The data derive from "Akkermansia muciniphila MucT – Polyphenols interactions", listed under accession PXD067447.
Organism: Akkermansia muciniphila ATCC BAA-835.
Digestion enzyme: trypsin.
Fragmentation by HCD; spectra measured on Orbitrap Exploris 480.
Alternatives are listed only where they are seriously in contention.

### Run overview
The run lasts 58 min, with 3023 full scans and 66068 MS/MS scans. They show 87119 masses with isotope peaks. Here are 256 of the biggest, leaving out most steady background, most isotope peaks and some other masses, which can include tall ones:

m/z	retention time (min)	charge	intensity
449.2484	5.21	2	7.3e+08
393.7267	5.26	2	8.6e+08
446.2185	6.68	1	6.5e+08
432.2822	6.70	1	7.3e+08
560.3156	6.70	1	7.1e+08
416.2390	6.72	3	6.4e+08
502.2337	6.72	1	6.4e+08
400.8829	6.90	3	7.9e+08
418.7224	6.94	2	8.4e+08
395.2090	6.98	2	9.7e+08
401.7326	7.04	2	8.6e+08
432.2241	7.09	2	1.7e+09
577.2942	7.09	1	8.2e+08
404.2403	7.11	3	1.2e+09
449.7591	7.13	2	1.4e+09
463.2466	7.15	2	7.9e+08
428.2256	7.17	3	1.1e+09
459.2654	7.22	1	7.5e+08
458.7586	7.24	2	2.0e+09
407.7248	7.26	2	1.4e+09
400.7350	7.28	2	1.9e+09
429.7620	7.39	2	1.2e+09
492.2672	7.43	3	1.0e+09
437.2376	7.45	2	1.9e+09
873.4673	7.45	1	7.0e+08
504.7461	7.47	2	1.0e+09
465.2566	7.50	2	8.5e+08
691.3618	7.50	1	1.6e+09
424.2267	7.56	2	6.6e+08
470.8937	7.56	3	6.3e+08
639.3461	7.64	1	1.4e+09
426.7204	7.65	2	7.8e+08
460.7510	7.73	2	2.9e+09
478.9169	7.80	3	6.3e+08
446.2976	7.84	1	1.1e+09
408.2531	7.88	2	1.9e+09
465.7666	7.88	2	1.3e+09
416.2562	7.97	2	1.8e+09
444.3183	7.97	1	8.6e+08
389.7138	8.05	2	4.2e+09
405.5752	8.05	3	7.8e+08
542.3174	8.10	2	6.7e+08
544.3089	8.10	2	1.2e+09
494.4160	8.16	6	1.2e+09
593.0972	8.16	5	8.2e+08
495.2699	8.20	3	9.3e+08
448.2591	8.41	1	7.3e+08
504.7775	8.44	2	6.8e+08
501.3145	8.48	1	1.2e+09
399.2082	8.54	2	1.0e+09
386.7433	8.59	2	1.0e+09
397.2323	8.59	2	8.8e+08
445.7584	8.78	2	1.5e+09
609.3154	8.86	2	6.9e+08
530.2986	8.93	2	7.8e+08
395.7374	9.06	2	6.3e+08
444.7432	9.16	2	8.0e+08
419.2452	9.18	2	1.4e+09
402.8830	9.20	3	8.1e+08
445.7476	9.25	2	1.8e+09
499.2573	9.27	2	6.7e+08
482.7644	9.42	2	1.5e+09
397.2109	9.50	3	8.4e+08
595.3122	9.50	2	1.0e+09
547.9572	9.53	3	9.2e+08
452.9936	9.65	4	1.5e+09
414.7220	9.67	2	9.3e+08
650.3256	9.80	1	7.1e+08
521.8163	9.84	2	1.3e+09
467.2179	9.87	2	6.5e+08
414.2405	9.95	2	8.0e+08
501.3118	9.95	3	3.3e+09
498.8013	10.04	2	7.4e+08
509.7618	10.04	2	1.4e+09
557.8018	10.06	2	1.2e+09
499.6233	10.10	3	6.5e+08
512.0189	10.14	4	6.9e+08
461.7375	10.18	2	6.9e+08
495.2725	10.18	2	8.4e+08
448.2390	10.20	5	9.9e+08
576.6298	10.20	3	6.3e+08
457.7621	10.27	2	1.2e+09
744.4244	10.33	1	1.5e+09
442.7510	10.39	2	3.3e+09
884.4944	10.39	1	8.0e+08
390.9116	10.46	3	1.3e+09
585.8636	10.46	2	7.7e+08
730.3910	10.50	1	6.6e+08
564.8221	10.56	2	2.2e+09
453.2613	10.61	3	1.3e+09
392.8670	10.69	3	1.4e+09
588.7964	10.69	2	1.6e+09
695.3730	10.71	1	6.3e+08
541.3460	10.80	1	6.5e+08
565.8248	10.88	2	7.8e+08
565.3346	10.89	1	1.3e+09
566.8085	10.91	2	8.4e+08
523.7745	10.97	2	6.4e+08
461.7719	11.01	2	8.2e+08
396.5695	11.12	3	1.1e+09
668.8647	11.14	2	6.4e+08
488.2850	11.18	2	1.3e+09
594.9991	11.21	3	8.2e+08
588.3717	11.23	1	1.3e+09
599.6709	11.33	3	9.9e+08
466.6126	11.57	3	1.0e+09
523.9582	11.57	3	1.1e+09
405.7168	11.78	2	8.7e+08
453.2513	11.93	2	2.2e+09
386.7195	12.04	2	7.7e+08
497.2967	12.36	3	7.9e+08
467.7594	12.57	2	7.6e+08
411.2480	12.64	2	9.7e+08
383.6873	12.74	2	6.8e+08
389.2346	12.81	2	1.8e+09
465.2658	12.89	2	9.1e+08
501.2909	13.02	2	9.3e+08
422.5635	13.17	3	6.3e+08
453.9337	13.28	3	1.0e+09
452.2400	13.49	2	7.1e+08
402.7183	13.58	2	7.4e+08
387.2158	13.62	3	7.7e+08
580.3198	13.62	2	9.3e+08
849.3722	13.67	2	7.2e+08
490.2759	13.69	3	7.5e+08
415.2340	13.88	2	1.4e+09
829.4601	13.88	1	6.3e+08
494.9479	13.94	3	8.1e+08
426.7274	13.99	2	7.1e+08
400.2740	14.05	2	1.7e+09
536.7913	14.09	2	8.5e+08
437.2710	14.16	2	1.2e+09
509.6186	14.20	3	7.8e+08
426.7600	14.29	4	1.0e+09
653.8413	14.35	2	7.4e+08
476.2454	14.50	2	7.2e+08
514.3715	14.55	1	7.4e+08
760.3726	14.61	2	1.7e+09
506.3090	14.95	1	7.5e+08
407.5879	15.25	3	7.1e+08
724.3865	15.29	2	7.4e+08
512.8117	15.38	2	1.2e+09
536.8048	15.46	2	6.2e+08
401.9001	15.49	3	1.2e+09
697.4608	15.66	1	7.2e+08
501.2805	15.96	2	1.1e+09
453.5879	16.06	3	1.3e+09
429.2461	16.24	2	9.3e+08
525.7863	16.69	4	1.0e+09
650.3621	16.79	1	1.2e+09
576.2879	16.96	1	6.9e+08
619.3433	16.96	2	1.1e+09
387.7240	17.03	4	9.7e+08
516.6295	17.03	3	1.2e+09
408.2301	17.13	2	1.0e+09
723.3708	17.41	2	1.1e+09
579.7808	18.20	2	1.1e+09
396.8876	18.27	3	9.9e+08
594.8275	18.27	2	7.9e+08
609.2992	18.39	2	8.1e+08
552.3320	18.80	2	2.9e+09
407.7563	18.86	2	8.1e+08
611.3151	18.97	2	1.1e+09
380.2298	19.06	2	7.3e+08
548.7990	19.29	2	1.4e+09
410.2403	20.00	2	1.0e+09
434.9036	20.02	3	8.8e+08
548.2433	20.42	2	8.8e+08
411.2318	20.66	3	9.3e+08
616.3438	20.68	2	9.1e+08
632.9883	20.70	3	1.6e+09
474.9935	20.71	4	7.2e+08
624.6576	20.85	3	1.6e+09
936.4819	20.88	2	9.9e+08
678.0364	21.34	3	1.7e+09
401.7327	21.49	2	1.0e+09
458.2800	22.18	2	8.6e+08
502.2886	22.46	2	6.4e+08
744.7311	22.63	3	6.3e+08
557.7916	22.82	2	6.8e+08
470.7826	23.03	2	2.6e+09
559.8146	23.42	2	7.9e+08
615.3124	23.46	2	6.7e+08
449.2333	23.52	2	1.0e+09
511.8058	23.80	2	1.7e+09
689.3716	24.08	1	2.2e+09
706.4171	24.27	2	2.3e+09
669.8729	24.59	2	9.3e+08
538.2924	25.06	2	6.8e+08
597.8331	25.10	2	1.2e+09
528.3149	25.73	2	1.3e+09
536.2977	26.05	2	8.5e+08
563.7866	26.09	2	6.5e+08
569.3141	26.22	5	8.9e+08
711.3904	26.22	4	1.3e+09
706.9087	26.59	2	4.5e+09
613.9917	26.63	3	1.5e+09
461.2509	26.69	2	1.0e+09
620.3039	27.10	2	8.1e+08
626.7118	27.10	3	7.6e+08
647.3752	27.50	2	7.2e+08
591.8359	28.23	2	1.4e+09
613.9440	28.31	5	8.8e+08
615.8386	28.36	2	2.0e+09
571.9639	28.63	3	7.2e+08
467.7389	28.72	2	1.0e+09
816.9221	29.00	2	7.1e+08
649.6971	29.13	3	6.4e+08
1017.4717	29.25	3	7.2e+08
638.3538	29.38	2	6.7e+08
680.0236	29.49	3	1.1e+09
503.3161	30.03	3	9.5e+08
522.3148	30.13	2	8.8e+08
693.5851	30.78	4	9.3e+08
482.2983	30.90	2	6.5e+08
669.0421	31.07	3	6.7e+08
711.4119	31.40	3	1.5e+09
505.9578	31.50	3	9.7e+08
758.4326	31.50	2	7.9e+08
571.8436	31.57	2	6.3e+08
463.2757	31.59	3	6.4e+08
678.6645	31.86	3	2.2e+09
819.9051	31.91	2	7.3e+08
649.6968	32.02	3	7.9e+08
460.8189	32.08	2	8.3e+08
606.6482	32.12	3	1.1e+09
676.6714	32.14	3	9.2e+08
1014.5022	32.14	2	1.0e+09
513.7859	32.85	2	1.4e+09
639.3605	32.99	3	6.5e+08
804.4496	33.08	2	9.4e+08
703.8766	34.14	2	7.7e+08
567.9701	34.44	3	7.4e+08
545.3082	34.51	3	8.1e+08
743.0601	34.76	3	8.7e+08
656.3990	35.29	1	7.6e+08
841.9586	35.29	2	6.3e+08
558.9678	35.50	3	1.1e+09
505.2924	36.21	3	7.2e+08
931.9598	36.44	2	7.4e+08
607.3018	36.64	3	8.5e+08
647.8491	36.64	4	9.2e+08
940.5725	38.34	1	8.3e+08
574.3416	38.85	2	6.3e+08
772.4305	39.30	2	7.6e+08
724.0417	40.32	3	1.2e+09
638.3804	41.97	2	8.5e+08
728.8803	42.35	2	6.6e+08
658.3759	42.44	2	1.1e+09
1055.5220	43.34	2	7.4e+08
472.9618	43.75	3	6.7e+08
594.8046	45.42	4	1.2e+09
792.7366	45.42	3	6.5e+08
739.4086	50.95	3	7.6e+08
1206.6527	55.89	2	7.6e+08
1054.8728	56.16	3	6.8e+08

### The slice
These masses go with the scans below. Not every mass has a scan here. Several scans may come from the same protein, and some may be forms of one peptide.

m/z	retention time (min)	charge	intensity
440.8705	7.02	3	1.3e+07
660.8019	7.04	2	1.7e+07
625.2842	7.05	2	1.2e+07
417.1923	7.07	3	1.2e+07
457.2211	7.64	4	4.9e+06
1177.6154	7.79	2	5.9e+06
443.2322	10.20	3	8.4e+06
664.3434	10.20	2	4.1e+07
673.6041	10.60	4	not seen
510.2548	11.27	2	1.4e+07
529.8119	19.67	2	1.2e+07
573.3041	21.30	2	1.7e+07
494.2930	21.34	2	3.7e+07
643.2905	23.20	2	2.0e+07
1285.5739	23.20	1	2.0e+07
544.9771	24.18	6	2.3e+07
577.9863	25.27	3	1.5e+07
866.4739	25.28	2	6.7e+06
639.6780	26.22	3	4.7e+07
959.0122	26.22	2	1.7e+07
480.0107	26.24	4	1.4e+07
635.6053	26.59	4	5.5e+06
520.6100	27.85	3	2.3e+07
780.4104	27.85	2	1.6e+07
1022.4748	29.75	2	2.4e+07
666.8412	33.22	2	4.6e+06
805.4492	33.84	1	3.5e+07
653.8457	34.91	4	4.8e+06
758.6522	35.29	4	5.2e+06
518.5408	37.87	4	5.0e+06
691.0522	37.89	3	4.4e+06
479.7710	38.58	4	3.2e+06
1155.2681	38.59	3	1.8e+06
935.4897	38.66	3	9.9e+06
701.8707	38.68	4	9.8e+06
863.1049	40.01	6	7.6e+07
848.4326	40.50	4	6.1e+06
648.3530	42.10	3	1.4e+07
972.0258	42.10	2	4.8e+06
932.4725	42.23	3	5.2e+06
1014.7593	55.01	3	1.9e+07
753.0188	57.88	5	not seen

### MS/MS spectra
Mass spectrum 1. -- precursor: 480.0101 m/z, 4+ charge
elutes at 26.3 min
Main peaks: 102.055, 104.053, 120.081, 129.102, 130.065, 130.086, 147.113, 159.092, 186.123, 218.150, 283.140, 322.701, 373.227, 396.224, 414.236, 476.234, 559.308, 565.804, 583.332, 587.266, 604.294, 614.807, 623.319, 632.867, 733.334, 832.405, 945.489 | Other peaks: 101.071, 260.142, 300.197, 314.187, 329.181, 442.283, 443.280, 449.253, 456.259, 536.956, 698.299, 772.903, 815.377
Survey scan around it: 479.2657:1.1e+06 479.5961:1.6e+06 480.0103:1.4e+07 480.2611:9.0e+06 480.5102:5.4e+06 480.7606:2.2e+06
Suggested sequence: MKIWLDGKLVEQEEAK (99%)
Protein: Branched-chain-amino-acid aminotransferase (ilvE, B2UQ25)
Annotated peaks:
ion	m/z
imm(Q)	101.071
imm(E)	102.055
imm(M)	104.053
y1-H2O	129.102
y1-NH3	130.086
y1	147.113
imm(W)	159.092
internal GK	186.123
y2	218.150
b2	260.142
y3-H2O	329.181
b3	373.227
internal LDGK	414.236
y4	476.234
b4	559.308
y10²⁺	565.804
y5-NH3	587.266
y5	604.294
y11-NH3²⁺	614.807
y11²⁺	623.319
y6	733.334
y13²⁺	772.903
y7-NH3	815.377
y7	832.405
y8	945.489

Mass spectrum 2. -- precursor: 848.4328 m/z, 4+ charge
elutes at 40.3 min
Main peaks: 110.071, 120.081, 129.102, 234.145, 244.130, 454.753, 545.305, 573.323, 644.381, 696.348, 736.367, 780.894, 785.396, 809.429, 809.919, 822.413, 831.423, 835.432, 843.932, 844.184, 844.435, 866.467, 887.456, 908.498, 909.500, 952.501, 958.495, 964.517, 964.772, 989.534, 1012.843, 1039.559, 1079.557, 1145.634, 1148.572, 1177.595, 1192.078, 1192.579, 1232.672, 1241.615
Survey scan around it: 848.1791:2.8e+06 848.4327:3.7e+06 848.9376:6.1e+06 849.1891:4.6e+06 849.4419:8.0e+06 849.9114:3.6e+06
Suggested sequence: unknown

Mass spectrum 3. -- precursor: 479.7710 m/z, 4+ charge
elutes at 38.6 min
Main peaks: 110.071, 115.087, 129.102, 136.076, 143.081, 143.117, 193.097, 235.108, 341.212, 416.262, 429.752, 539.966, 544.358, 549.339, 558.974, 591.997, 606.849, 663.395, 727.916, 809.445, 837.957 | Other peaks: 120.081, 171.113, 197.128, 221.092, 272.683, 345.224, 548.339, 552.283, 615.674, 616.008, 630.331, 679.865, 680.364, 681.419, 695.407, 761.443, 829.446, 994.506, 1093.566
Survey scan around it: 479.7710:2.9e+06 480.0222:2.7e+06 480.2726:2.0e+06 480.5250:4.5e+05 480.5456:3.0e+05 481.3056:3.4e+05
Suggested sequence: AAVGYELDRFLHKALGR (99%)
Protein: CHASE2 domain-containing protein (Amuc_1698, B2UM72)
Annotated peaks:
ion	m/z
imm(H)	110.071
a2	115.087
imm(F)	120.081
imm(Y)	136.076
b2	143.081
internal AV-CO	143.117
internal AV	171.113
internal GY-CO	193.097
internal GY	221.092
y5²⁺	272.683
y6²⁺	341.212
y3	345.224
y4	416.262
y13³⁺	539.966
y5	544.358
y9²⁺	549.339
y14³⁺	558.974
y15³⁺	591.997
y10²⁺	606.849
y16³⁺	615.674
y16³⁺ M+1	616.008
y11²⁺	663.395
y6	681.419
y12²⁺	727.916
y13²⁺	809.445
y14-NH3²⁺	829.446
y14²⁺	837.957

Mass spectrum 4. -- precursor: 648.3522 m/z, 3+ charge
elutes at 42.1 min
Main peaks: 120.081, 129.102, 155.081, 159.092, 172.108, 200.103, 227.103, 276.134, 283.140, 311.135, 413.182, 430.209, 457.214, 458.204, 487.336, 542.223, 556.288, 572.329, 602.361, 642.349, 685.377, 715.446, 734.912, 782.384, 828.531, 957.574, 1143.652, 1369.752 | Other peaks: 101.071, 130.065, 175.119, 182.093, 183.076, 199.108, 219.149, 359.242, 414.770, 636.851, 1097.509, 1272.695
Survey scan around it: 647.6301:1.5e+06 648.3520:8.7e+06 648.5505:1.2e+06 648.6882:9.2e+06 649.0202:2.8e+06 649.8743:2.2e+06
Suggested sequence: QAGAFVPEWELLDKAIR (99%)
Protein: 2-dehydropantoate 2-reductase (Amuc_1859, B2UN62)
Annotated peaks:
ion	m/z
a1	101.071
imm(F)	120.081
imm(W)	159.092
a2	172.108
y1	175.119
b2-H2O	182.093
b2-NH3	183.076
internal PE-CO	199.108
b2	200.103
internal PE	227.103
internal GAF	276.134
b4-NH3	311.135
y3	359.242
internal PEW	413.182
y7²⁺	414.770
b5-NH3	458.204
y4	487.336
internal PEWE	542.223
b6-H2O	556.288
y9²⁺	572.329
y5	602.361
y10²⁺	636.851
prec-H2O³⁺	642.349
y11²⁺	685.377
y6	715.446
y12²⁺	734.912
b8-H2O	782.384
y7	828.531
y8	957.574
b10-H2O	1097.509
y9	1143.652
y10	1272.695
y11	1369.752

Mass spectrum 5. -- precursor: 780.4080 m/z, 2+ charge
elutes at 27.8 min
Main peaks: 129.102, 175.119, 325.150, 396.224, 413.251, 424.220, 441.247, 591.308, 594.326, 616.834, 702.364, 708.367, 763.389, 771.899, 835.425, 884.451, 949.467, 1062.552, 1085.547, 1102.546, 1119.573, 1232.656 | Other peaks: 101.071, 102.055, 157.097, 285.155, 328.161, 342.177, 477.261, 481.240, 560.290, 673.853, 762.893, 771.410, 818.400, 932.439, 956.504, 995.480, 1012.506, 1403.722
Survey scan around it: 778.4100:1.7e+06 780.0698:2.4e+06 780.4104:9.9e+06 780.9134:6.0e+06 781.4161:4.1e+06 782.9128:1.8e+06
Suggested sequence: GVGNLGLNPFNC[Propionamide]KR (75%)
Protein: Branched-chain-amino-acid aminotransferase (ilvE, B2UQ25), if the peptide is right
Annotated peaks:
ion	m/z
a2	129.102
b2	157.097
y1	175.119
internal GNL	285.155
b4	328.161
internal GNLG	342.177
a5	413.251
b5-NH3	424.220
b5	441.247
y3	477.261
b6-NH3	481.240
y9²⁺	560.290
y4	591.308
b7-NH3	594.326
y10²⁺	616.834
y11²⁺	673.853
y12²⁺	702.364
b8-NH3	708.367
prec-H2O²⁺	771.410
prec-NH3²⁺	771.899
y6-NH3	818.400
y6	835.425
y7-NH3	932.439
y7	949.467
y8	1062.552
y9-NH3	1102.546
y9	1119.573
y10	1232.656
y12	1403.722

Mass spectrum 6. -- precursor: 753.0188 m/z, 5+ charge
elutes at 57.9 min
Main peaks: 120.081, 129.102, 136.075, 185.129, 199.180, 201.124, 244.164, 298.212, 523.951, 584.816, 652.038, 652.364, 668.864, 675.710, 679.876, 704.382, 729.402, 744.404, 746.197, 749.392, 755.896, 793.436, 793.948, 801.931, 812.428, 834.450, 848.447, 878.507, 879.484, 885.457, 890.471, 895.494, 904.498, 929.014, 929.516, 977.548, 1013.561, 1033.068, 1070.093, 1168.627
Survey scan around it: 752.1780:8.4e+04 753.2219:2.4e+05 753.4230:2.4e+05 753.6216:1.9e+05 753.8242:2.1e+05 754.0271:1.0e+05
Suggested sequence: not identified

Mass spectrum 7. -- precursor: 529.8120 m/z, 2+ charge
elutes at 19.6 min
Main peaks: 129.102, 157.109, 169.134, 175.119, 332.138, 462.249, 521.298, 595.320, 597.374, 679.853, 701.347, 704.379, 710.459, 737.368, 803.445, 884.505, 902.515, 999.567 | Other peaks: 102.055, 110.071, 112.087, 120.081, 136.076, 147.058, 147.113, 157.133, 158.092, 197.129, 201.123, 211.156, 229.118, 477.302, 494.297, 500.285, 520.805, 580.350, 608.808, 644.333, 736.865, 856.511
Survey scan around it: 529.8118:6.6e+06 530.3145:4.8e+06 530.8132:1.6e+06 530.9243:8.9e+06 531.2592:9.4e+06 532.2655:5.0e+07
Suggested sequence: RVVLEIC[Propionamide]R (90%)
Protein: Branched-chain-amino-acid aminotransferase (ilvE, B2UQ25)
Annotated peaks:
ion	m/z
imm(E)	102.055
imm(R-NH3)	112.087
y1-H2O	157.109
y1-NH3	158.092
y1	175.119
y2-NH3	332.138
y3	462.249
prec-H2O²⁺	520.805
prec-NH3²⁺	521.298
b5-NH3	580.350
b5	597.374
y5	704.379
b6	710.459
y6	803.445
a7	856.511
b7	884.505
y7	902.515

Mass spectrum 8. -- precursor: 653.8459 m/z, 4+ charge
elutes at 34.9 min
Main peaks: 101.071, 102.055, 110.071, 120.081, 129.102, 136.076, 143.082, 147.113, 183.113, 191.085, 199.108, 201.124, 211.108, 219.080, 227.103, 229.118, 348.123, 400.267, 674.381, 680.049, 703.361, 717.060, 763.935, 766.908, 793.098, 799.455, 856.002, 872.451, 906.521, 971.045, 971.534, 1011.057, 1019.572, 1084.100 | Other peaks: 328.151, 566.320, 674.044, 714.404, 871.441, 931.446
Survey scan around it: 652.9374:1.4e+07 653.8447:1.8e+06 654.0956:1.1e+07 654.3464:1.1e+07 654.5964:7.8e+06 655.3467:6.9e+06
Suggested sequence: no reliable match

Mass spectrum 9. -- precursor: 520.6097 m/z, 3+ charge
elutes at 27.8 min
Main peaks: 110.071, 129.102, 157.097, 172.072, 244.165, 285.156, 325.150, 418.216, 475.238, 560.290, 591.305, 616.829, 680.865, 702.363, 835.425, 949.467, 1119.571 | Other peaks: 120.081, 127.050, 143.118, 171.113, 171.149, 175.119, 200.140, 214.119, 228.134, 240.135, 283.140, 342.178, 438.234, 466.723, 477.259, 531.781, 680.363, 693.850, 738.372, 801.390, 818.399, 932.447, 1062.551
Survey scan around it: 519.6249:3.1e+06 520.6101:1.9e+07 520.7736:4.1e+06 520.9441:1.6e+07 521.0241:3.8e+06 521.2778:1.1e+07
Suggested sequence: GVGNLGLNPFNC[Propionamide]KR (75%)
Protein: Branched-chain-amino-acid aminotransferase (ilvE, B2UQ25), if the peptide is right
Annotated peaks:
ion	m/z
imm(F)	120.081
a2	129.102
internal LG-CO	143.118
b2	157.097
internal LG	171.113
internal GN	172.072
y1	175.119
internal NL-CO	200.140
b3	214.119
internal NL	228.134
internal GNL	285.156
internal GNLG	342.178
y6²⁺	418.216
y7-NH3²⁺	466.723
y7²⁺	475.238
y3	477.259
y8²⁺	531.781
y9²⁺	560.290
y4	591.305
y10²⁺	616.829
y12-NH3²⁺	693.850
y12²⁺	702.363
y5	738.372
y6-NH3	818.399
y6	835.425
y7-NH3	932.447
y7	949.467
y8	1062.551
y9	1119.571

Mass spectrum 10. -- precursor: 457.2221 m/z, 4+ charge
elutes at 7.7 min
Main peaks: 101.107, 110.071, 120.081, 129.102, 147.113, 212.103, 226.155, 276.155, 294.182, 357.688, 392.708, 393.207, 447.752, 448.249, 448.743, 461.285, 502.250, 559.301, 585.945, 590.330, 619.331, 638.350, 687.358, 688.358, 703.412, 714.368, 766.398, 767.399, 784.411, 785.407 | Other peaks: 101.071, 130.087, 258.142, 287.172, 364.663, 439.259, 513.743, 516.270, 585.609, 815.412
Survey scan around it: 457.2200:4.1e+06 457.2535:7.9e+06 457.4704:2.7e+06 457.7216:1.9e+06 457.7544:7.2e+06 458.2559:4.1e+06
Suggested sequence: AGTGHEEGSGKTPTGHFR (60%)
Protein: ErfK/YbiS/YcfS/YnhG family protein (Amuc_1696, B2UM70), if the peptide is right
Annotated peaks:
ion	m/z
a2	101.071
imm(K)	101.107
imm(H)	110.071
imm(F)	120.081
b3-H2O	212.103
y6²⁺	357.688
y4	516.270
y17³⁺	585.609
y17³⁺ M+1	585.945
y6	714.368
y7	815.412
Another precursor seems to contribute: KPSVPEEK [z=2] - y1 147.113, b2 226.155, y2 276.155, y4 502.250, b6 638.350, b7 767.399, y7 785.407

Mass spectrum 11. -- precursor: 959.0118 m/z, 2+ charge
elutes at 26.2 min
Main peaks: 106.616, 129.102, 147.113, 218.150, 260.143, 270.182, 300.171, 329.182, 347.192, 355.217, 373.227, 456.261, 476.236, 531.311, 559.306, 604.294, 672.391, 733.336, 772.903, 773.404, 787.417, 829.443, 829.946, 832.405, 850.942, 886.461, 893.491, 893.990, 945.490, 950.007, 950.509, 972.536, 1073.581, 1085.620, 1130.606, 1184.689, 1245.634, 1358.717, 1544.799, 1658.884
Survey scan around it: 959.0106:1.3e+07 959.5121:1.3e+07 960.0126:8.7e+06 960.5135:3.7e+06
The same neutral mass as scan 1, in a different charge state and at about the same time. Shared peaks include that scan's y1, y2, y4, y5, y6, y7, y8 and y13²⁺.
Suggested sequence: MKIWLDGKLVEQEEAK (99%)
Protein: Branched-chain-amino-acid aminotransferase (ilvE, B2UQ25)
Annotated peaks:
ion	m/z
y1-H2O	129.102
y1	147.113
y2	218.150
b2	260.143
internal IW	300.171
y3-H2O	329.182
y3	347.192
b3-H2O	355.217
b3	373.227
y4	476.236
a4	531.311
b4	559.306
y5	604.294
b5	672.391
y6	733.336
y13²⁺	772.903
y13²⁺ M+1	773.404
b6	787.417
y14²⁺	829.443
y14²⁺ M+1	829.946
y7	832.405
y15²⁺	893.491
y15²⁺ M+1	893.990
y8	945.490
prec-H2O²⁺	950.007
prec-H2O²⁺ M+1	950.509
b8	972.536
y9	1073.581
b9	1085.620
y10	1130.606
b10	1184.689
y11	1245.634
y12	1358.717
y13	1544.799

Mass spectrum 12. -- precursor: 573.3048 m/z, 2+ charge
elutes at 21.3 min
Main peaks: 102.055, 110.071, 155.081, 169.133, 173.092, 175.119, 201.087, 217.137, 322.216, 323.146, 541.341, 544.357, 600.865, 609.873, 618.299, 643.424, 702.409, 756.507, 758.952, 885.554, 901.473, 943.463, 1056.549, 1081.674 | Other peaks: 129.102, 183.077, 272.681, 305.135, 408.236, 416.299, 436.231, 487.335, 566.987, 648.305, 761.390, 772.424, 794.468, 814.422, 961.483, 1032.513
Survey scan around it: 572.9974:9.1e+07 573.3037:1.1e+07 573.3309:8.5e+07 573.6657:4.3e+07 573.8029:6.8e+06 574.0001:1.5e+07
Suggested sequence: IMEEVVQAAR (90%)
Protein: 2-dehydropantoate 2-reductase (Amuc_1859, B2UN62)
Annotated peaks:
ion	m/z
imm(E)	102.055
y1	175.119
a2	217.137
y7	772.424
y8	901.473
y9	1032.513
Another precursor seems to contribute: EALGQHPVEIVGAKIR [z=3] - b2 201.087, y3 416.299, y4 487.335, y5 544.357, y6 643.424, y7 756.507, y8 885.554, y10 1081.674

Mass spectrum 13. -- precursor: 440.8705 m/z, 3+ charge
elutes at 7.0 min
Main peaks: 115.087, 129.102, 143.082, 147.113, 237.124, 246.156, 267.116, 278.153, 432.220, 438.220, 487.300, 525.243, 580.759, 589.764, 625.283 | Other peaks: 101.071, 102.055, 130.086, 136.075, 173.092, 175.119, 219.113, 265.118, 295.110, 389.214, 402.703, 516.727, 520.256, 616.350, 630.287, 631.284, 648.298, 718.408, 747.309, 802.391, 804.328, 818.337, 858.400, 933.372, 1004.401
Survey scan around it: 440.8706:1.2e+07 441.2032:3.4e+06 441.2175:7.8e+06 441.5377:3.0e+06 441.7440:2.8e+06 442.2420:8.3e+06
Suggested sequence: AAEC[Propionamide]ARTDGEAR (90%)
Protein: Enolase C-terminal domain-containing protein (Amuc_1816, B2UN23)
Annotated peaks:
ion	m/z
imm(E)	102.055
a2	115.087
b2	143.082
y1	175.119
y2	246.156
y7²⁺	402.703
y4	432.220
y8²⁺	438.220
y9-NH3²⁺	516.727
y9²⁺	525.243
y10-H2O²⁺	580.759
y10²⁺	589.764
y11²⁺	625.283
y6-H2O	630.287
y6	648.298
y8-NH3	858.400

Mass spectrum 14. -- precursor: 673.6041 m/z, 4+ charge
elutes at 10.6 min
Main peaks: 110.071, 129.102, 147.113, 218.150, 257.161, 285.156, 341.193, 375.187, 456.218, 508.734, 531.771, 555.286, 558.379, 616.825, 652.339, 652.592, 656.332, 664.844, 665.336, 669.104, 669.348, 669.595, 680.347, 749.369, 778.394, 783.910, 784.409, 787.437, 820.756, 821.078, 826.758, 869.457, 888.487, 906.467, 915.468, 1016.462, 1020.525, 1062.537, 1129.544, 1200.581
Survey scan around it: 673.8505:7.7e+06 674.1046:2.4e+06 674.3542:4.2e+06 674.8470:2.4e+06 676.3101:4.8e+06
Suggested sequence: unassigned

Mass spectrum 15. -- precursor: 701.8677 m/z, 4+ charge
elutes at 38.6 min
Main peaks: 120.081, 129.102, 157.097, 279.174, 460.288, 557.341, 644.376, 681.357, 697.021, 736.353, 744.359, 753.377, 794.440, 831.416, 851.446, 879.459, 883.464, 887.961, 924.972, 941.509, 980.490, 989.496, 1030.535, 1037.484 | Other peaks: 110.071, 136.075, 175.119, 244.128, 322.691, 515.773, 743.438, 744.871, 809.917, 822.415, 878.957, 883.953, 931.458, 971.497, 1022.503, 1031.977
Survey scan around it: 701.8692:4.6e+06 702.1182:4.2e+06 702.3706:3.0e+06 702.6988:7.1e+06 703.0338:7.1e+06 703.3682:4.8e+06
Suggested sequence: GVSLFDGLHIPESHATLPSCVSPATIR (90%)
Protein: Enolase C-terminal domain-containing protein (Amuc_1816, B2UN23)
Annotated peaks:
ion	m/z
imm(H)	110.071
imm(F)	120.081
a2	129.102
b2	157.097
y1	175.119
b3	244.128
y5²⁺	279.174
y6²⁺	322.691
y4	460.288
y10²⁺	515.773
y5	557.341
y6	644.376
y7	743.438
b16-H2O²⁺	822.415
b16²⁺	831.416
b17-H2O²⁺	878.957
b17-H2O²⁺ M+1	879.459
b17²⁺	887.961
b20-H2O²⁺	1022.503
y10	1030.535
Another precursor seems to contribute: KEFSDELSTKFLETYLR [z=3] - y5 681.357, y6 794.440, y7 941.509, b9 1037.484

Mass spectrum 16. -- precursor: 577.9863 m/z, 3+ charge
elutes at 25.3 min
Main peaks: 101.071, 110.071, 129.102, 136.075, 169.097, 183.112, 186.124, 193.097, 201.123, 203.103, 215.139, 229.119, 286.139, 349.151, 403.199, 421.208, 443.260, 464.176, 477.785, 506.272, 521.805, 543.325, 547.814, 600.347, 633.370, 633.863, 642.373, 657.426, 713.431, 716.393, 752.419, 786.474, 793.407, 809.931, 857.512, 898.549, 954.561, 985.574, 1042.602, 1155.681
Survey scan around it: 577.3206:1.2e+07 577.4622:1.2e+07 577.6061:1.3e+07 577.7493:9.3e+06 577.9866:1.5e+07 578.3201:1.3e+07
Suggested sequence: LDGYQLGSGKIGPVTAR (99%)
Protein: Branched-chain-amino-acid aminotransferase (ilvE, B2UQ25)
Annotated peaks:
ion	m/z
imm(Q)	101.071
imm(Y)	136.075
internal GK	186.124
a2	201.123
b2	229.119
b3	286.139
internal GYQ	349.151
internal DGYQ	464.176
y11²⁺	521.805
y5	543.325
y6	600.347
y13-H2O²⁺	633.370
y13-NH3²⁺	633.863
y13²⁺	642.373
y7	713.431
y15²⁺	752.419
y16²⁺	809.931
y9	898.549
y10	985.574
y11	1042.602
y12	1155.681
Another precursor seems to contribute: TTPAEALQVVK [z=2] - b2 203.103, y6 657.426, y7 786.474, y8 857.512, y9 954.561

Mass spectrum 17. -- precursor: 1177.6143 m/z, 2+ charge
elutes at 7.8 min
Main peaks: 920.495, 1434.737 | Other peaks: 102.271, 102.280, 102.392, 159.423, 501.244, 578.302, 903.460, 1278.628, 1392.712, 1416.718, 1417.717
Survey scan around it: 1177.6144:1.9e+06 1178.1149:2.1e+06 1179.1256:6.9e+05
Suggested sequence: none found

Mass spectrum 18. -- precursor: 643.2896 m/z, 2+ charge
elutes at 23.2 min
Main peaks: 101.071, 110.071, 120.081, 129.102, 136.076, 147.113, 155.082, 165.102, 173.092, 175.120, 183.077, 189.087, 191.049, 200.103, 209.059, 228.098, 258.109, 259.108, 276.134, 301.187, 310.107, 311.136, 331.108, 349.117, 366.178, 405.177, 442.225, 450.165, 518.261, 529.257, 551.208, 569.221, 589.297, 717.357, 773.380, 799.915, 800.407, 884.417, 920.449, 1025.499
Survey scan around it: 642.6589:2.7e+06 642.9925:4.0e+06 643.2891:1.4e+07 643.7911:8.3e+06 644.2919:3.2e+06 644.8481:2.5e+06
Suggested sequence: FQELAQTTGTSC (99%)
Protein: Branched-chain-amino-acid aminotransferase (ilvE, B2UQ25)
Annotated peaks:
ion	m/z
imm(Q)	101.071
imm(F)	120.081
internal TS	189.087
y2-H2O	191.049
internal AQ	200.103
y2	209.059
internal QE	258.109
b2-NH3	259.108
b2	276.134
y3	310.107
y4-H2O	349.117
b3	405.177
y5-H2O	450.165
b4	518.261
y6-H2O	551.208
y6	569.221
b5	589.297
b6	717.357

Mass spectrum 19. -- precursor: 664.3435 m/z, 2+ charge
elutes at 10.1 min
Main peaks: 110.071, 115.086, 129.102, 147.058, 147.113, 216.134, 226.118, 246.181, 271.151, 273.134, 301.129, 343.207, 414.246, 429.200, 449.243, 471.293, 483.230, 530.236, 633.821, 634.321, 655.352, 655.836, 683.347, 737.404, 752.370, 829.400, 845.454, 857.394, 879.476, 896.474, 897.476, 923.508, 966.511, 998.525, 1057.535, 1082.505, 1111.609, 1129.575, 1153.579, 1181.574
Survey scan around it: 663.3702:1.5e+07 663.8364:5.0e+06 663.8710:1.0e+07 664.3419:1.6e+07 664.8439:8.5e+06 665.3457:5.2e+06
Suggested sequence: NRPDTVC[Propionamide]PQVK (90%)
Protein: Branched-chain-amino-acid aminotransferase (ilvE, B2UQ25)
Annotated peaks:
ion	m/z
y1-H2O	129.102
y1	147.113
y2	246.181
b2	271.151
b7²⁺	429.200
y4	471.293
b4	483.230
a6	655.352
prec-NH3²⁺	655.836
b6	683.347
a7	829.400
y7	845.454
b7	857.394
y9	1057.535
b9	1082.505
a10	1153.579
b10	1181.574

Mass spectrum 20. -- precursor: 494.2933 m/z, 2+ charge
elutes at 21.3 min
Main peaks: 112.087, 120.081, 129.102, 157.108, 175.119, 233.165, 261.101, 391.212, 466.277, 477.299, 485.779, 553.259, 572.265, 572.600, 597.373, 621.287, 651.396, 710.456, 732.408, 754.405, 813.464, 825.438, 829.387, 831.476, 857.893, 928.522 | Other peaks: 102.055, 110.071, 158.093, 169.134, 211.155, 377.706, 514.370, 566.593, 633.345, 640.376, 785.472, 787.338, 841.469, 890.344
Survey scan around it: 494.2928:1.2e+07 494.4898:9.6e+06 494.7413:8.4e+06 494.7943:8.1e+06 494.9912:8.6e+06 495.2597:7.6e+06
Relative to scan 7, this peptide measures about 71.04 Da lighter. Shared peaks include scan 7's b5, b6 and y1. Moved by the same mass: scan 7's b7 to 813.464, y3 to 391.212, y5 to 633.345, y6 to 732.408, y7 to 831.476.
Suggested sequence: RVVLEICR (99%)
Protein: Branched-chain-amino-acid aminotransferase (ilvE, B2UQ25)
Annotated peaks:
ion	m/z
imm(E)	102.055
imm(R-NH3)	112.087
y1-H2O	157.108
y1-NH3	158.093
y1	175.119
y2-NH3	261.101
y3	391.212
prec-NH3²⁺	485.779
b5	597.373
y5	633.345
b6	710.456
y6	732.408
a7	785.472
b7	813.464
y7	831.476
Another precursor seems to contribute: IFGPTRDMECACGKYKR [z=4] - y3 466.277, y5 651.396, y6 754.405, y7 825.438

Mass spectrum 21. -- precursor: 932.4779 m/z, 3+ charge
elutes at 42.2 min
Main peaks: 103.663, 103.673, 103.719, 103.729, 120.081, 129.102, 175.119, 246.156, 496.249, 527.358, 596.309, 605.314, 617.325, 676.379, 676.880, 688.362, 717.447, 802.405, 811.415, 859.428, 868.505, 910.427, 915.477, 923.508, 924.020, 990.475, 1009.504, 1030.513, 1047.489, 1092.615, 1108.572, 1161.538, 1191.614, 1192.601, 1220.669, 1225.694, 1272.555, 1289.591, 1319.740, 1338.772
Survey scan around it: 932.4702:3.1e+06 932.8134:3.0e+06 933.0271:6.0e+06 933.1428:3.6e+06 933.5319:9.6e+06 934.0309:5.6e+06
Suggested sequence: ALPPLMGPDTTVVTLQNGMGNAEEIAR (90%)
Protein: 2-dehydropantoate 2-reductase (Amuc_1859, B2UN62)
Annotated peaks:
ion	m/z
y1	175.119
y2	246.156
y5	617.325
y6	688.362
y7	802.405
y8	859.428
y9	990.475
y10	1047.489
y11	1161.538
y12-NH3	1272.555
y12	1289.591

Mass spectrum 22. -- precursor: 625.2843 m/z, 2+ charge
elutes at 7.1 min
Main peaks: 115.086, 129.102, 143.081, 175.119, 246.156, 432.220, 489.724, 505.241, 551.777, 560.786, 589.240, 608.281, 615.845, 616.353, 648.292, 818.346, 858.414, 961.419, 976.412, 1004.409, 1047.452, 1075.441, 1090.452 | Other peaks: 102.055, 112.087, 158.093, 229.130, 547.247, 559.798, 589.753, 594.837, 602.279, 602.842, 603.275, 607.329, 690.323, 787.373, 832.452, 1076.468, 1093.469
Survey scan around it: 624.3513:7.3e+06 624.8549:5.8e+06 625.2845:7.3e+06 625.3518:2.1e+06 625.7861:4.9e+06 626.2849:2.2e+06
Against scan 13, this peptide measures about 71.04 Da lighter. Recurring here: scan 13's b2, y1, y2, y4 and y6. Shifted by that mass, divided by the ion's charge: scan 13's y9²⁺ to 489.724.
Suggested sequence: AAECARTDGEAR (99%)
Protein: Enolase C-terminal domain-containing protein (Amuc_1816, B2UN23)
Annotated peaks:
ion	m/z
imm(E)	102.055
imm(R-NH3)	112.087
a2	115.086
b2	143.081
y1-NH3	158.093
y1	175.119
y2-NH3	229.130
y2	246.156
y4	432.220
y9²⁺	489.724
y5	547.247
y6	648.292
y7-NH3	787.373
b8	818.346
y8-NH3	858.414
y9-NH3	961.419
a10	976.412
b10	1004.409
a11	1047.452
b11	1075.441
y10-NH3	1090.452

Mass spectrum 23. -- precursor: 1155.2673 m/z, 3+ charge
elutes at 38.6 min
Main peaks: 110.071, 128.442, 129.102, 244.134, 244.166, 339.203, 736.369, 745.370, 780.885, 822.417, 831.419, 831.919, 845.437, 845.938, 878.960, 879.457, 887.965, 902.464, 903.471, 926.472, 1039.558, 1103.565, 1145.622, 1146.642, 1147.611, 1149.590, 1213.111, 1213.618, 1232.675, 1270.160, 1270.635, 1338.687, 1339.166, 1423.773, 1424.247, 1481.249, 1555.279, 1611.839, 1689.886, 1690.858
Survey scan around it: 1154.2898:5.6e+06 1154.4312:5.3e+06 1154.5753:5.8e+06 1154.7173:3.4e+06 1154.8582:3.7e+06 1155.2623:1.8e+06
Suggested sequence: GVSLFDGLHIPESHATLPSC[Propionamide]VSPATIRIMESK (35%)
Protein: Enolase C-terminal domain-containing protein (Amuc_1816, B2UN23), if the peptide is right
Annotated peaks:
ion	m/z
imm(H)	110.071
a2	129.102
b3	244.134
b4-H2O	339.203
b14-H2O²⁺	736.369
b14²⁺	745.370
b15²⁺	780.885
b16-H2O²⁺	822.417
b16²⁺	831.419
b16²⁺ M+1	831.919
y15²⁺	845.437
y15²⁺ M+1	845.938
b17-H2O²⁺	878.960
b17-H2O²⁺ M+1	879.457
b17²⁺	887.965
b9	926.472
b10	1039.558
y10	1145.622
prec-NH3³⁺	1149.590
y22²⁺	1213.111
y22²⁺ M+1	1213.618
y11	1232.675
y15	1689.886

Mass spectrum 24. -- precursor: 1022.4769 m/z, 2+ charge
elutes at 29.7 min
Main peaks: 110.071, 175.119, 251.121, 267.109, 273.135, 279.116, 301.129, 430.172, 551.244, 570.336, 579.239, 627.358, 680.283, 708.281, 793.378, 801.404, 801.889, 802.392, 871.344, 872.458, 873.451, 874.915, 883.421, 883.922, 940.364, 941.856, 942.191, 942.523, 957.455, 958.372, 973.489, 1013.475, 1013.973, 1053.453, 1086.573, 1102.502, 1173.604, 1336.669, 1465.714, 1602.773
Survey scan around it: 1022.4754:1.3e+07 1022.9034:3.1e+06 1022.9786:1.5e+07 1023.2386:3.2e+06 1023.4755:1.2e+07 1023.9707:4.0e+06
Suggested sequence: MFYHEYSLTAC[Propionamide]GPLNAR (70%)
Protein: Enolase C-terminal domain-containing protein (Amuc_1816, B2UN23), if the peptide is right
Annotated peaks:
ion	m/z
imm(H)	110.071
y1	175.119
a2	251.121
internal HE	267.109
internal YH-CO	273.135
b2	279.116
internal YH	301.129
internal YHE	430.172
a4	551.244
y5	570.336
b4	579.239
y6	627.358
a5	680.283
b5	708.281
y14-NH3²⁺	793.378
y7	801.404
y14²⁺	801.889
y14²⁺ M+1	802.392
b6	871.344
y15-NH3²⁺	874.915
y15²⁺	883.421
y15²⁺ M+1	883.922
b7-H2O	940.364
b7	958.372
y9	973.489
prec-H2O²⁺	1013.475
prec-H2O²⁺ M+1	1013.973
b8-H2O	1053.453
y10	1086.573
y11	1173.604
y12	1336.669
y13	1465.714
y14	1602.773

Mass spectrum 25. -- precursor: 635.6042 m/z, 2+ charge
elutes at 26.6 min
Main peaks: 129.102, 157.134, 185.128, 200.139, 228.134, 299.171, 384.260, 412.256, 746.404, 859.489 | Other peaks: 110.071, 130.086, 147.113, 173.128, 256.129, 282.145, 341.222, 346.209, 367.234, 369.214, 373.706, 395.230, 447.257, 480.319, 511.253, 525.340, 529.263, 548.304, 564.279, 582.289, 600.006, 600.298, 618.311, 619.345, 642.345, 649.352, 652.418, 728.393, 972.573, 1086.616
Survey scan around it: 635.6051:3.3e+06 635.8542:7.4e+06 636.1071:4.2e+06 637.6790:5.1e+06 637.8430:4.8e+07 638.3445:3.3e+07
Suggested sequence: unassigned

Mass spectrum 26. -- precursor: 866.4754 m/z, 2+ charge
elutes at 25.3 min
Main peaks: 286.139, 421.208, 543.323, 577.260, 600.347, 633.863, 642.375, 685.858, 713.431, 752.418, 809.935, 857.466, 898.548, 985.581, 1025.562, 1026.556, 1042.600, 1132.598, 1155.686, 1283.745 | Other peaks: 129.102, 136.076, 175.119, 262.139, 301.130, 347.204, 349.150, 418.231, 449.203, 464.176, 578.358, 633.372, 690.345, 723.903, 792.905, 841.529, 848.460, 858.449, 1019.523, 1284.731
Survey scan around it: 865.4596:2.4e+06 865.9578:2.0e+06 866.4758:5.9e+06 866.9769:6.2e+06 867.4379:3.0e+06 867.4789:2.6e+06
The same neutral mass as scan 16, at another charge and at about the same time. Shared peaks include scan 16's y7, y9, y10, y11, y12, y13²⁺, y15²⁺ and y16²⁺.
Suggested sequence: LDGYQLGSGKIGPVTAR (99%)
Protein: Branched-chain-amino-acid aminotransferase (ilvE, B2UQ25)
Annotated peaks:
ion	m/z
imm(Y)	136.076
y1	175.119
b3	286.139
y3	347.204
internal GYQ	349.150
a4	421.208
b4	449.203
internal DGYQ	464.176
y5	543.323
b5	577.260
y6	600.347
y13-H2O²⁺	633.372
y13-NH3²⁺	633.863
y13²⁺	642.375
b6	690.345
y7	713.431
y14²⁺	723.903
y15²⁺	752.418
y16²⁺	809.935
y8	841.529
prec-H2O²⁺	857.466
y9	898.548
y10	985.581
b10	1019.523
y11	1042.600
b11	1132.598
y12	1155.686
y13	1283.745

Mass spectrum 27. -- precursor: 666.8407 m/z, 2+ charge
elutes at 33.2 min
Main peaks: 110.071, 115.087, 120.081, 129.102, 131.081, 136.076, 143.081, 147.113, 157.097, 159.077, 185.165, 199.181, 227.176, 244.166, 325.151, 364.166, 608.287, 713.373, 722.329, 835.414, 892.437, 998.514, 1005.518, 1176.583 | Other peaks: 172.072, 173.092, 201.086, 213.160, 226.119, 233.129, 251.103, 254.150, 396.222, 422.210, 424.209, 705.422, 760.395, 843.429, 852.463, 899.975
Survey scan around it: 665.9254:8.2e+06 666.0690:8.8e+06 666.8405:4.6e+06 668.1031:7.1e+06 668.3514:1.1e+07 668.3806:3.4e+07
Suggested sequence: GVGNLGLNPFNCK (99%)
Protein: Branched-chain-amino-acid aminotransferase (ilvE, B2UQ25)
Annotated peaks:
ion	m/z
imm(F)	120.081
a2	129.102
y1	147.113
b2	157.097
internal GN	172.072
y3	364.166
y5	608.287
y6	722.329
y7	835.414
y8	892.437
y9	1005.518
y11	1176.583

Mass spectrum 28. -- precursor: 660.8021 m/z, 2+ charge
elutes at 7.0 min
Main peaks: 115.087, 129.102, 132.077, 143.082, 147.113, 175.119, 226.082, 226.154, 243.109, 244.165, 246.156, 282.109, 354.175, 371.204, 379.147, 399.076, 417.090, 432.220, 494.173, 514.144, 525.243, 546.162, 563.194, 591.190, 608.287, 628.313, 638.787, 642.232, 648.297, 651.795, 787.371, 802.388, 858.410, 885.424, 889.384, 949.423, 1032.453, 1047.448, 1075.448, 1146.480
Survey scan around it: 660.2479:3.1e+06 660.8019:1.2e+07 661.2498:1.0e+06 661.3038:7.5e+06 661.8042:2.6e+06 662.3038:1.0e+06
The same neutral mass as scan 13, in a different charge state and at about the same time. Shared peaks include that scan's b2, y1, y2, y4, y6 and y9²⁺.
Suggested sequence: AAEC[Propionamide]ARTDGEAR (75%)
Protein: Enolase C-terminal domain-containing protein (Amuc_1816, B2UN23), if the peptide is right
Annotated peaks:
ion	m/z
a2	115.087
b2	143.082
y1	175.119
y2	246.156
y4	432.220
y9²⁺	525.243
y6	648.297
prec-H2O²⁺	651.795
y7-NH3	787.371
y8-NH3	858.410
b8	889.384
y9-NH3	1032.453
a10	1047.448
b10	1075.448
b11	1146.480

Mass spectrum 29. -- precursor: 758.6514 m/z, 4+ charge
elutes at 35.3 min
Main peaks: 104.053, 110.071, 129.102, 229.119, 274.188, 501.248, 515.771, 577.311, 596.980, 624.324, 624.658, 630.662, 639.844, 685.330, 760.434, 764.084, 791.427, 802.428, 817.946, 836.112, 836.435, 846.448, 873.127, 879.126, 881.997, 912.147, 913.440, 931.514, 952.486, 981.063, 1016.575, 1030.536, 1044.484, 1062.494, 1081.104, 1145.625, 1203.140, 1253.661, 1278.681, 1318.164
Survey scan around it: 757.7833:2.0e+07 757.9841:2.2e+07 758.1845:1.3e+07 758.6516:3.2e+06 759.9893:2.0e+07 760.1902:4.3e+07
Suggested sequence: ARGVSLFDGLHIPESHATLPSCVSPATIR (60%)
Protein: Enolase C-terminal domain-containing protein (Amuc_1816, B2UN23), if the peptide is right
Annotated peaks:
ion	m/z
imm(H)	110.071
y10²⁺	515.771
b11²⁺	577.311
b8	846.448
y10	1030.536

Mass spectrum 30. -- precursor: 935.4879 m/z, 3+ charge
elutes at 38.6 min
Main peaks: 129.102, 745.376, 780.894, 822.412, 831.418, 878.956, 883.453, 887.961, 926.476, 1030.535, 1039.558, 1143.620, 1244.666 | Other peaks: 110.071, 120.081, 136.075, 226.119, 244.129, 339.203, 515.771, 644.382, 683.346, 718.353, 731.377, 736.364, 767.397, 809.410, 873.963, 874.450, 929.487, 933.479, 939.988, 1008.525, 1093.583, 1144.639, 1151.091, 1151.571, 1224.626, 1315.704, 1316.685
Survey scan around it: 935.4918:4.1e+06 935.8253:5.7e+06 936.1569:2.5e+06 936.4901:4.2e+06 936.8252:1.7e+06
Same neutral mass as scan 15, at another charge and at about the same time. Recurring here: that scan's b3, b16²⁺, b17²⁺, y10 and y10²⁺.
Suggested sequence: GVSLFDGLHIPESHATLPSCVSPATIR (99%)
Protein: Enolase C-terminal domain-containing protein (Amuc_1816, B2UN23)
Annotated peaks:
ion	m/z
imm(H)	110.071
imm(F)	120.081
a2	129.102
b3-H2O	226.119
b3	244.129
b4-H2O	339.203
y10²⁺	515.771
b14-H2O²⁺	736.364
b14²⁺	745.376
b15²⁺	780.894
b16-H2O²⁺	822.412
b16²⁺	831.418
y17-H2O²⁺	874.450
b17-H2O²⁺	878.956
y17²⁺	883.453
b17²⁺	887.961
b9	926.476
prec-H2O³⁺	929.487
y9	933.479
y18²⁺	939.988
y19²⁺	1008.525
y10	1030.535
b10	1039.558
y21²⁺	1093.583
y11	1143.620
y22²⁺	1151.091
y23²⁺	1224.626
y12	1244.666
y13	1315.704

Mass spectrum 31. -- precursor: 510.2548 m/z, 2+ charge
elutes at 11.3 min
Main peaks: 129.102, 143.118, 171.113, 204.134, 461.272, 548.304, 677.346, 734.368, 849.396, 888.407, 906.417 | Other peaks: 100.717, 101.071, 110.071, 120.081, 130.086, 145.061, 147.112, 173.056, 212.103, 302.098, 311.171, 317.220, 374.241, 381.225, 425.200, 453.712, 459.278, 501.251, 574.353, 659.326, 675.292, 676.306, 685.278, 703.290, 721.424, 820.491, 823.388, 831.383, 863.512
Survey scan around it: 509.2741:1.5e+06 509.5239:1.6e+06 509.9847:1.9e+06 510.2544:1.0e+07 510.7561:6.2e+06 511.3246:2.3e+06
Suggested sequence: DGK[Acetyl]ESSGKAV (99%)
Protein: Phosphatidylglycerol--prolipoprotein diacylglyceryl transferase (lgt, A0AAP8NM62)
Annotated peaks:
ion	m/z
imm(K(ac))	143.118
a2	145.061
y2-H2O	171.113
b2	173.056
y3	317.220
y4	374.241
y5	461.272
prec-H2O²⁺	501.251
y6	548.304
a7	675.292
y7	677.346
b7-H2O	685.278
b7	703.290
b8	831.383

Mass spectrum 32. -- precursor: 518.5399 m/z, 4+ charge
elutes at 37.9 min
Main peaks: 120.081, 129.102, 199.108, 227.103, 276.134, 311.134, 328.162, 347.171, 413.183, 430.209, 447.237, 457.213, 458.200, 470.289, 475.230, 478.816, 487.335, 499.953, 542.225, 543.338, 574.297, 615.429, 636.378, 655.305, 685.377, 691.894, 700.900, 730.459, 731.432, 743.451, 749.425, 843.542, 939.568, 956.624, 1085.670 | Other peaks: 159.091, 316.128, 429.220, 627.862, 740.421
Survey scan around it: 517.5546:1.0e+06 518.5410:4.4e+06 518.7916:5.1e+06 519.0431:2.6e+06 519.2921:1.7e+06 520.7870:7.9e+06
Relative to scan 4, the neutral mass is about 128.10 Da heavier. Shifted by that mass: that scan's y3 to 487.335 (y4 here), y4 to 615.429 (y5 here), y5 to 730.459 (y6 here), y6 to 843.542 (y7 here), y7 to 956.624 (y8 here).
Suggested sequence: QAGAFVPEWELLDKAIRK (99%)
Protein: 2-dehydropantoate 2-reductase (Amuc_1859, B2UN62)
Annotated peaks:
ion	m/z
imm(F)	120.081
y1-H2O	129.102
imm(W)	159.091
internal PE-CO	199.108
internal PE	227.103
internal GAF	276.134
b4-NH3	311.134
internal EW	316.128
b4	328.162
internal AGAF	347.171
internal PEW	413.183
a5	447.237
b5-NH3	458.200
b5	475.230
y8²⁺	478.816
y4	487.335
y12³⁺	499.953
internal PEWE	542.225
y9²⁺	543.338
b6	574.297
y5	615.429
y10-NH3²⁺	627.862
y10²⁺	636.378
internal PEWEL	655.305
y11-H2O²⁺	691.894
y11²⁺	700.900
y6	730.459
y12-H2O²⁺	740.421
y12²⁺	749.425
y7	843.542
y8	956.624
y9	1085.670

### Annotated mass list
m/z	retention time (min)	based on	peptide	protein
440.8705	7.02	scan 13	AAEC[Propionamide]ARTDGEAR	Enolase C-terminal domain-containing protein (B2UN23)
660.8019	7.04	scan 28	AAEC[Propionamide]ARTDGEAR (uncertain)	Enolase C-terminal domain-containing protein (B2UN23), if the peptide is right
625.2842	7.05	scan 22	AAECARTDGEAR	Enolase C-terminal domain-containing protein (B2UN23)
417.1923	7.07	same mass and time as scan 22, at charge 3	AAECARTDGEAR	Enolase C-terminal domain-containing protein (B2UN23)
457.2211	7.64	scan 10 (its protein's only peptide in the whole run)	AGTGHEEGSGKTPTGHFR (uncertain)	ErfK/YbiS/YcfS/YnhG family protein (B2UM70), if the peptide is right (rests on one peptide)
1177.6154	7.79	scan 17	unknown	-
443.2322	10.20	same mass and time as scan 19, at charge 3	NRPDTVC[Propionamide]PQVK	ilvE
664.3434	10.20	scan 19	NRPDTVC[Propionamide]PQVK	ilvE
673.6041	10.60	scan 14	unknown	-
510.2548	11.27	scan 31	DGK[Acetyl]ESSGKAV	lgt
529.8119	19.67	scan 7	RVVLEIC[Propionamide]R	ilvE
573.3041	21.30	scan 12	IMEEVVQAAR	2-dehydropantoate 2-reductase (B2UN62)
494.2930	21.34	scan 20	RVVLEICR	ilvE
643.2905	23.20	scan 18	FQELAQTTGTSC	ilvE
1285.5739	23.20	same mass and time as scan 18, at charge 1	FQELAQTTGTSC	ilvE
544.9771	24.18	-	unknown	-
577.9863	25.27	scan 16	LDGYQLGSGKIGPVTAR	ilvE
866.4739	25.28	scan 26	LDGYQLGSGKIGPVTAR	ilvE
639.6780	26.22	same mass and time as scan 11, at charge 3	MKIWLDGKLVEQEEAK	ilvE
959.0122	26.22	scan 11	MKIWLDGKLVEQEEAK	ilvE
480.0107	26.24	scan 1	MKIWLDGKLVEQEEAK	ilvE
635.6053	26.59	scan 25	unknown	-
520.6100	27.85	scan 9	GVGNLGLNPFNC[Propionamide]KR (uncertain)	ilvE, if the peptide is right
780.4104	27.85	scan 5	GVGNLGLNPFNC[Propionamide]KR (uncertain)	ilvE, if the peptide is right
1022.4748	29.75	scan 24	MFYHEYSLTAC[Propionamide]GPLNAR (uncertain)	Enolase C-terminal domain-containing protein (B2UN23), if the peptide is right
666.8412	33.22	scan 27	GVGNLGLNPFNCK	ilvE
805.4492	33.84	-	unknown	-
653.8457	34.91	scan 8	unknown	-
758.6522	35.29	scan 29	ARGVSLFDGLHIPESHATLPSCVSPATIR (uncertain)	Enolase C-terminal domain-containing protein (B2UN23), if the peptide is right
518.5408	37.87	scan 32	QAGAFVPEWELLDKAIRK	2-dehydropantoate 2-reductase (B2UN62)
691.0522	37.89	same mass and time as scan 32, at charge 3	QAGAFVPEWELLDKAIRK	2-dehydropantoate 2-reductase (B2UN62)
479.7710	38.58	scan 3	AAVGYELDRFLHKALGR	CHASE2 domain-containing protein (B2UM72)
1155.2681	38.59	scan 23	GVSLFDGLHIPESHATLPSC[Propionamide]VSPATIRIMESK (only a guess)	Enolase C-terminal domain-containing protein (B2UN23), if the peptide is right
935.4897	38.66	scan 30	GVSLFDGLHIPESHATLPSCVSPATIR	Enolase C-terminal domain-containing protein (B2UN23)
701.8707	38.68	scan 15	GVSLFDGLHIPESHATLPSCVSPATIR	Enolase C-terminal domain-containing protein (B2UN23)
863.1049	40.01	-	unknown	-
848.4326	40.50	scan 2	unknown	-
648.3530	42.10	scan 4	QAGAFVPEWELLDKAIR	2-dehydropantoate 2-reductase (B2UN62)
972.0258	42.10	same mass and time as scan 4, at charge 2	QAGAFVPEWELLDKAIR	2-dehydropantoate 2-reductase (B2UN62)
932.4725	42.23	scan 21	ALPPLMGPDTTVVTLQNGMGNAEEIAR	2-dehydropantoate 2-reductase (B2UN62)
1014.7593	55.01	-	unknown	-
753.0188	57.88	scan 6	unknown	-

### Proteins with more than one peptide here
- Scans 1, 7, 11, 16, 18, 19, 20, 26 and 27: 6 peptides of Branched-chain-amino-acid aminotransferase (ilvE, B2UQ25). These scans cover residues 1-16, 94-106, 139-149, 212-219, 256-272 and 277-288 of its 288 residues. Scans 5 and 9 may belong here too.
- Scans 4, 12, 21 and 32: 4 peptides of 2-dehydropantoate 2-reductase (Amuc_1859, B2UN62). These scans cover residues 86-112, 221-230 and 283-300 of its 311 residues.
- Scans 13, 15, 22 and 30: 2 peptides of Enolase C-terminal domain-containing protein (Amuc_1816, B2UN23). These scans cover residues 68-79 and 82-108 of its 316 residues. Scans 23, 24, 28 and 29 may belong here too.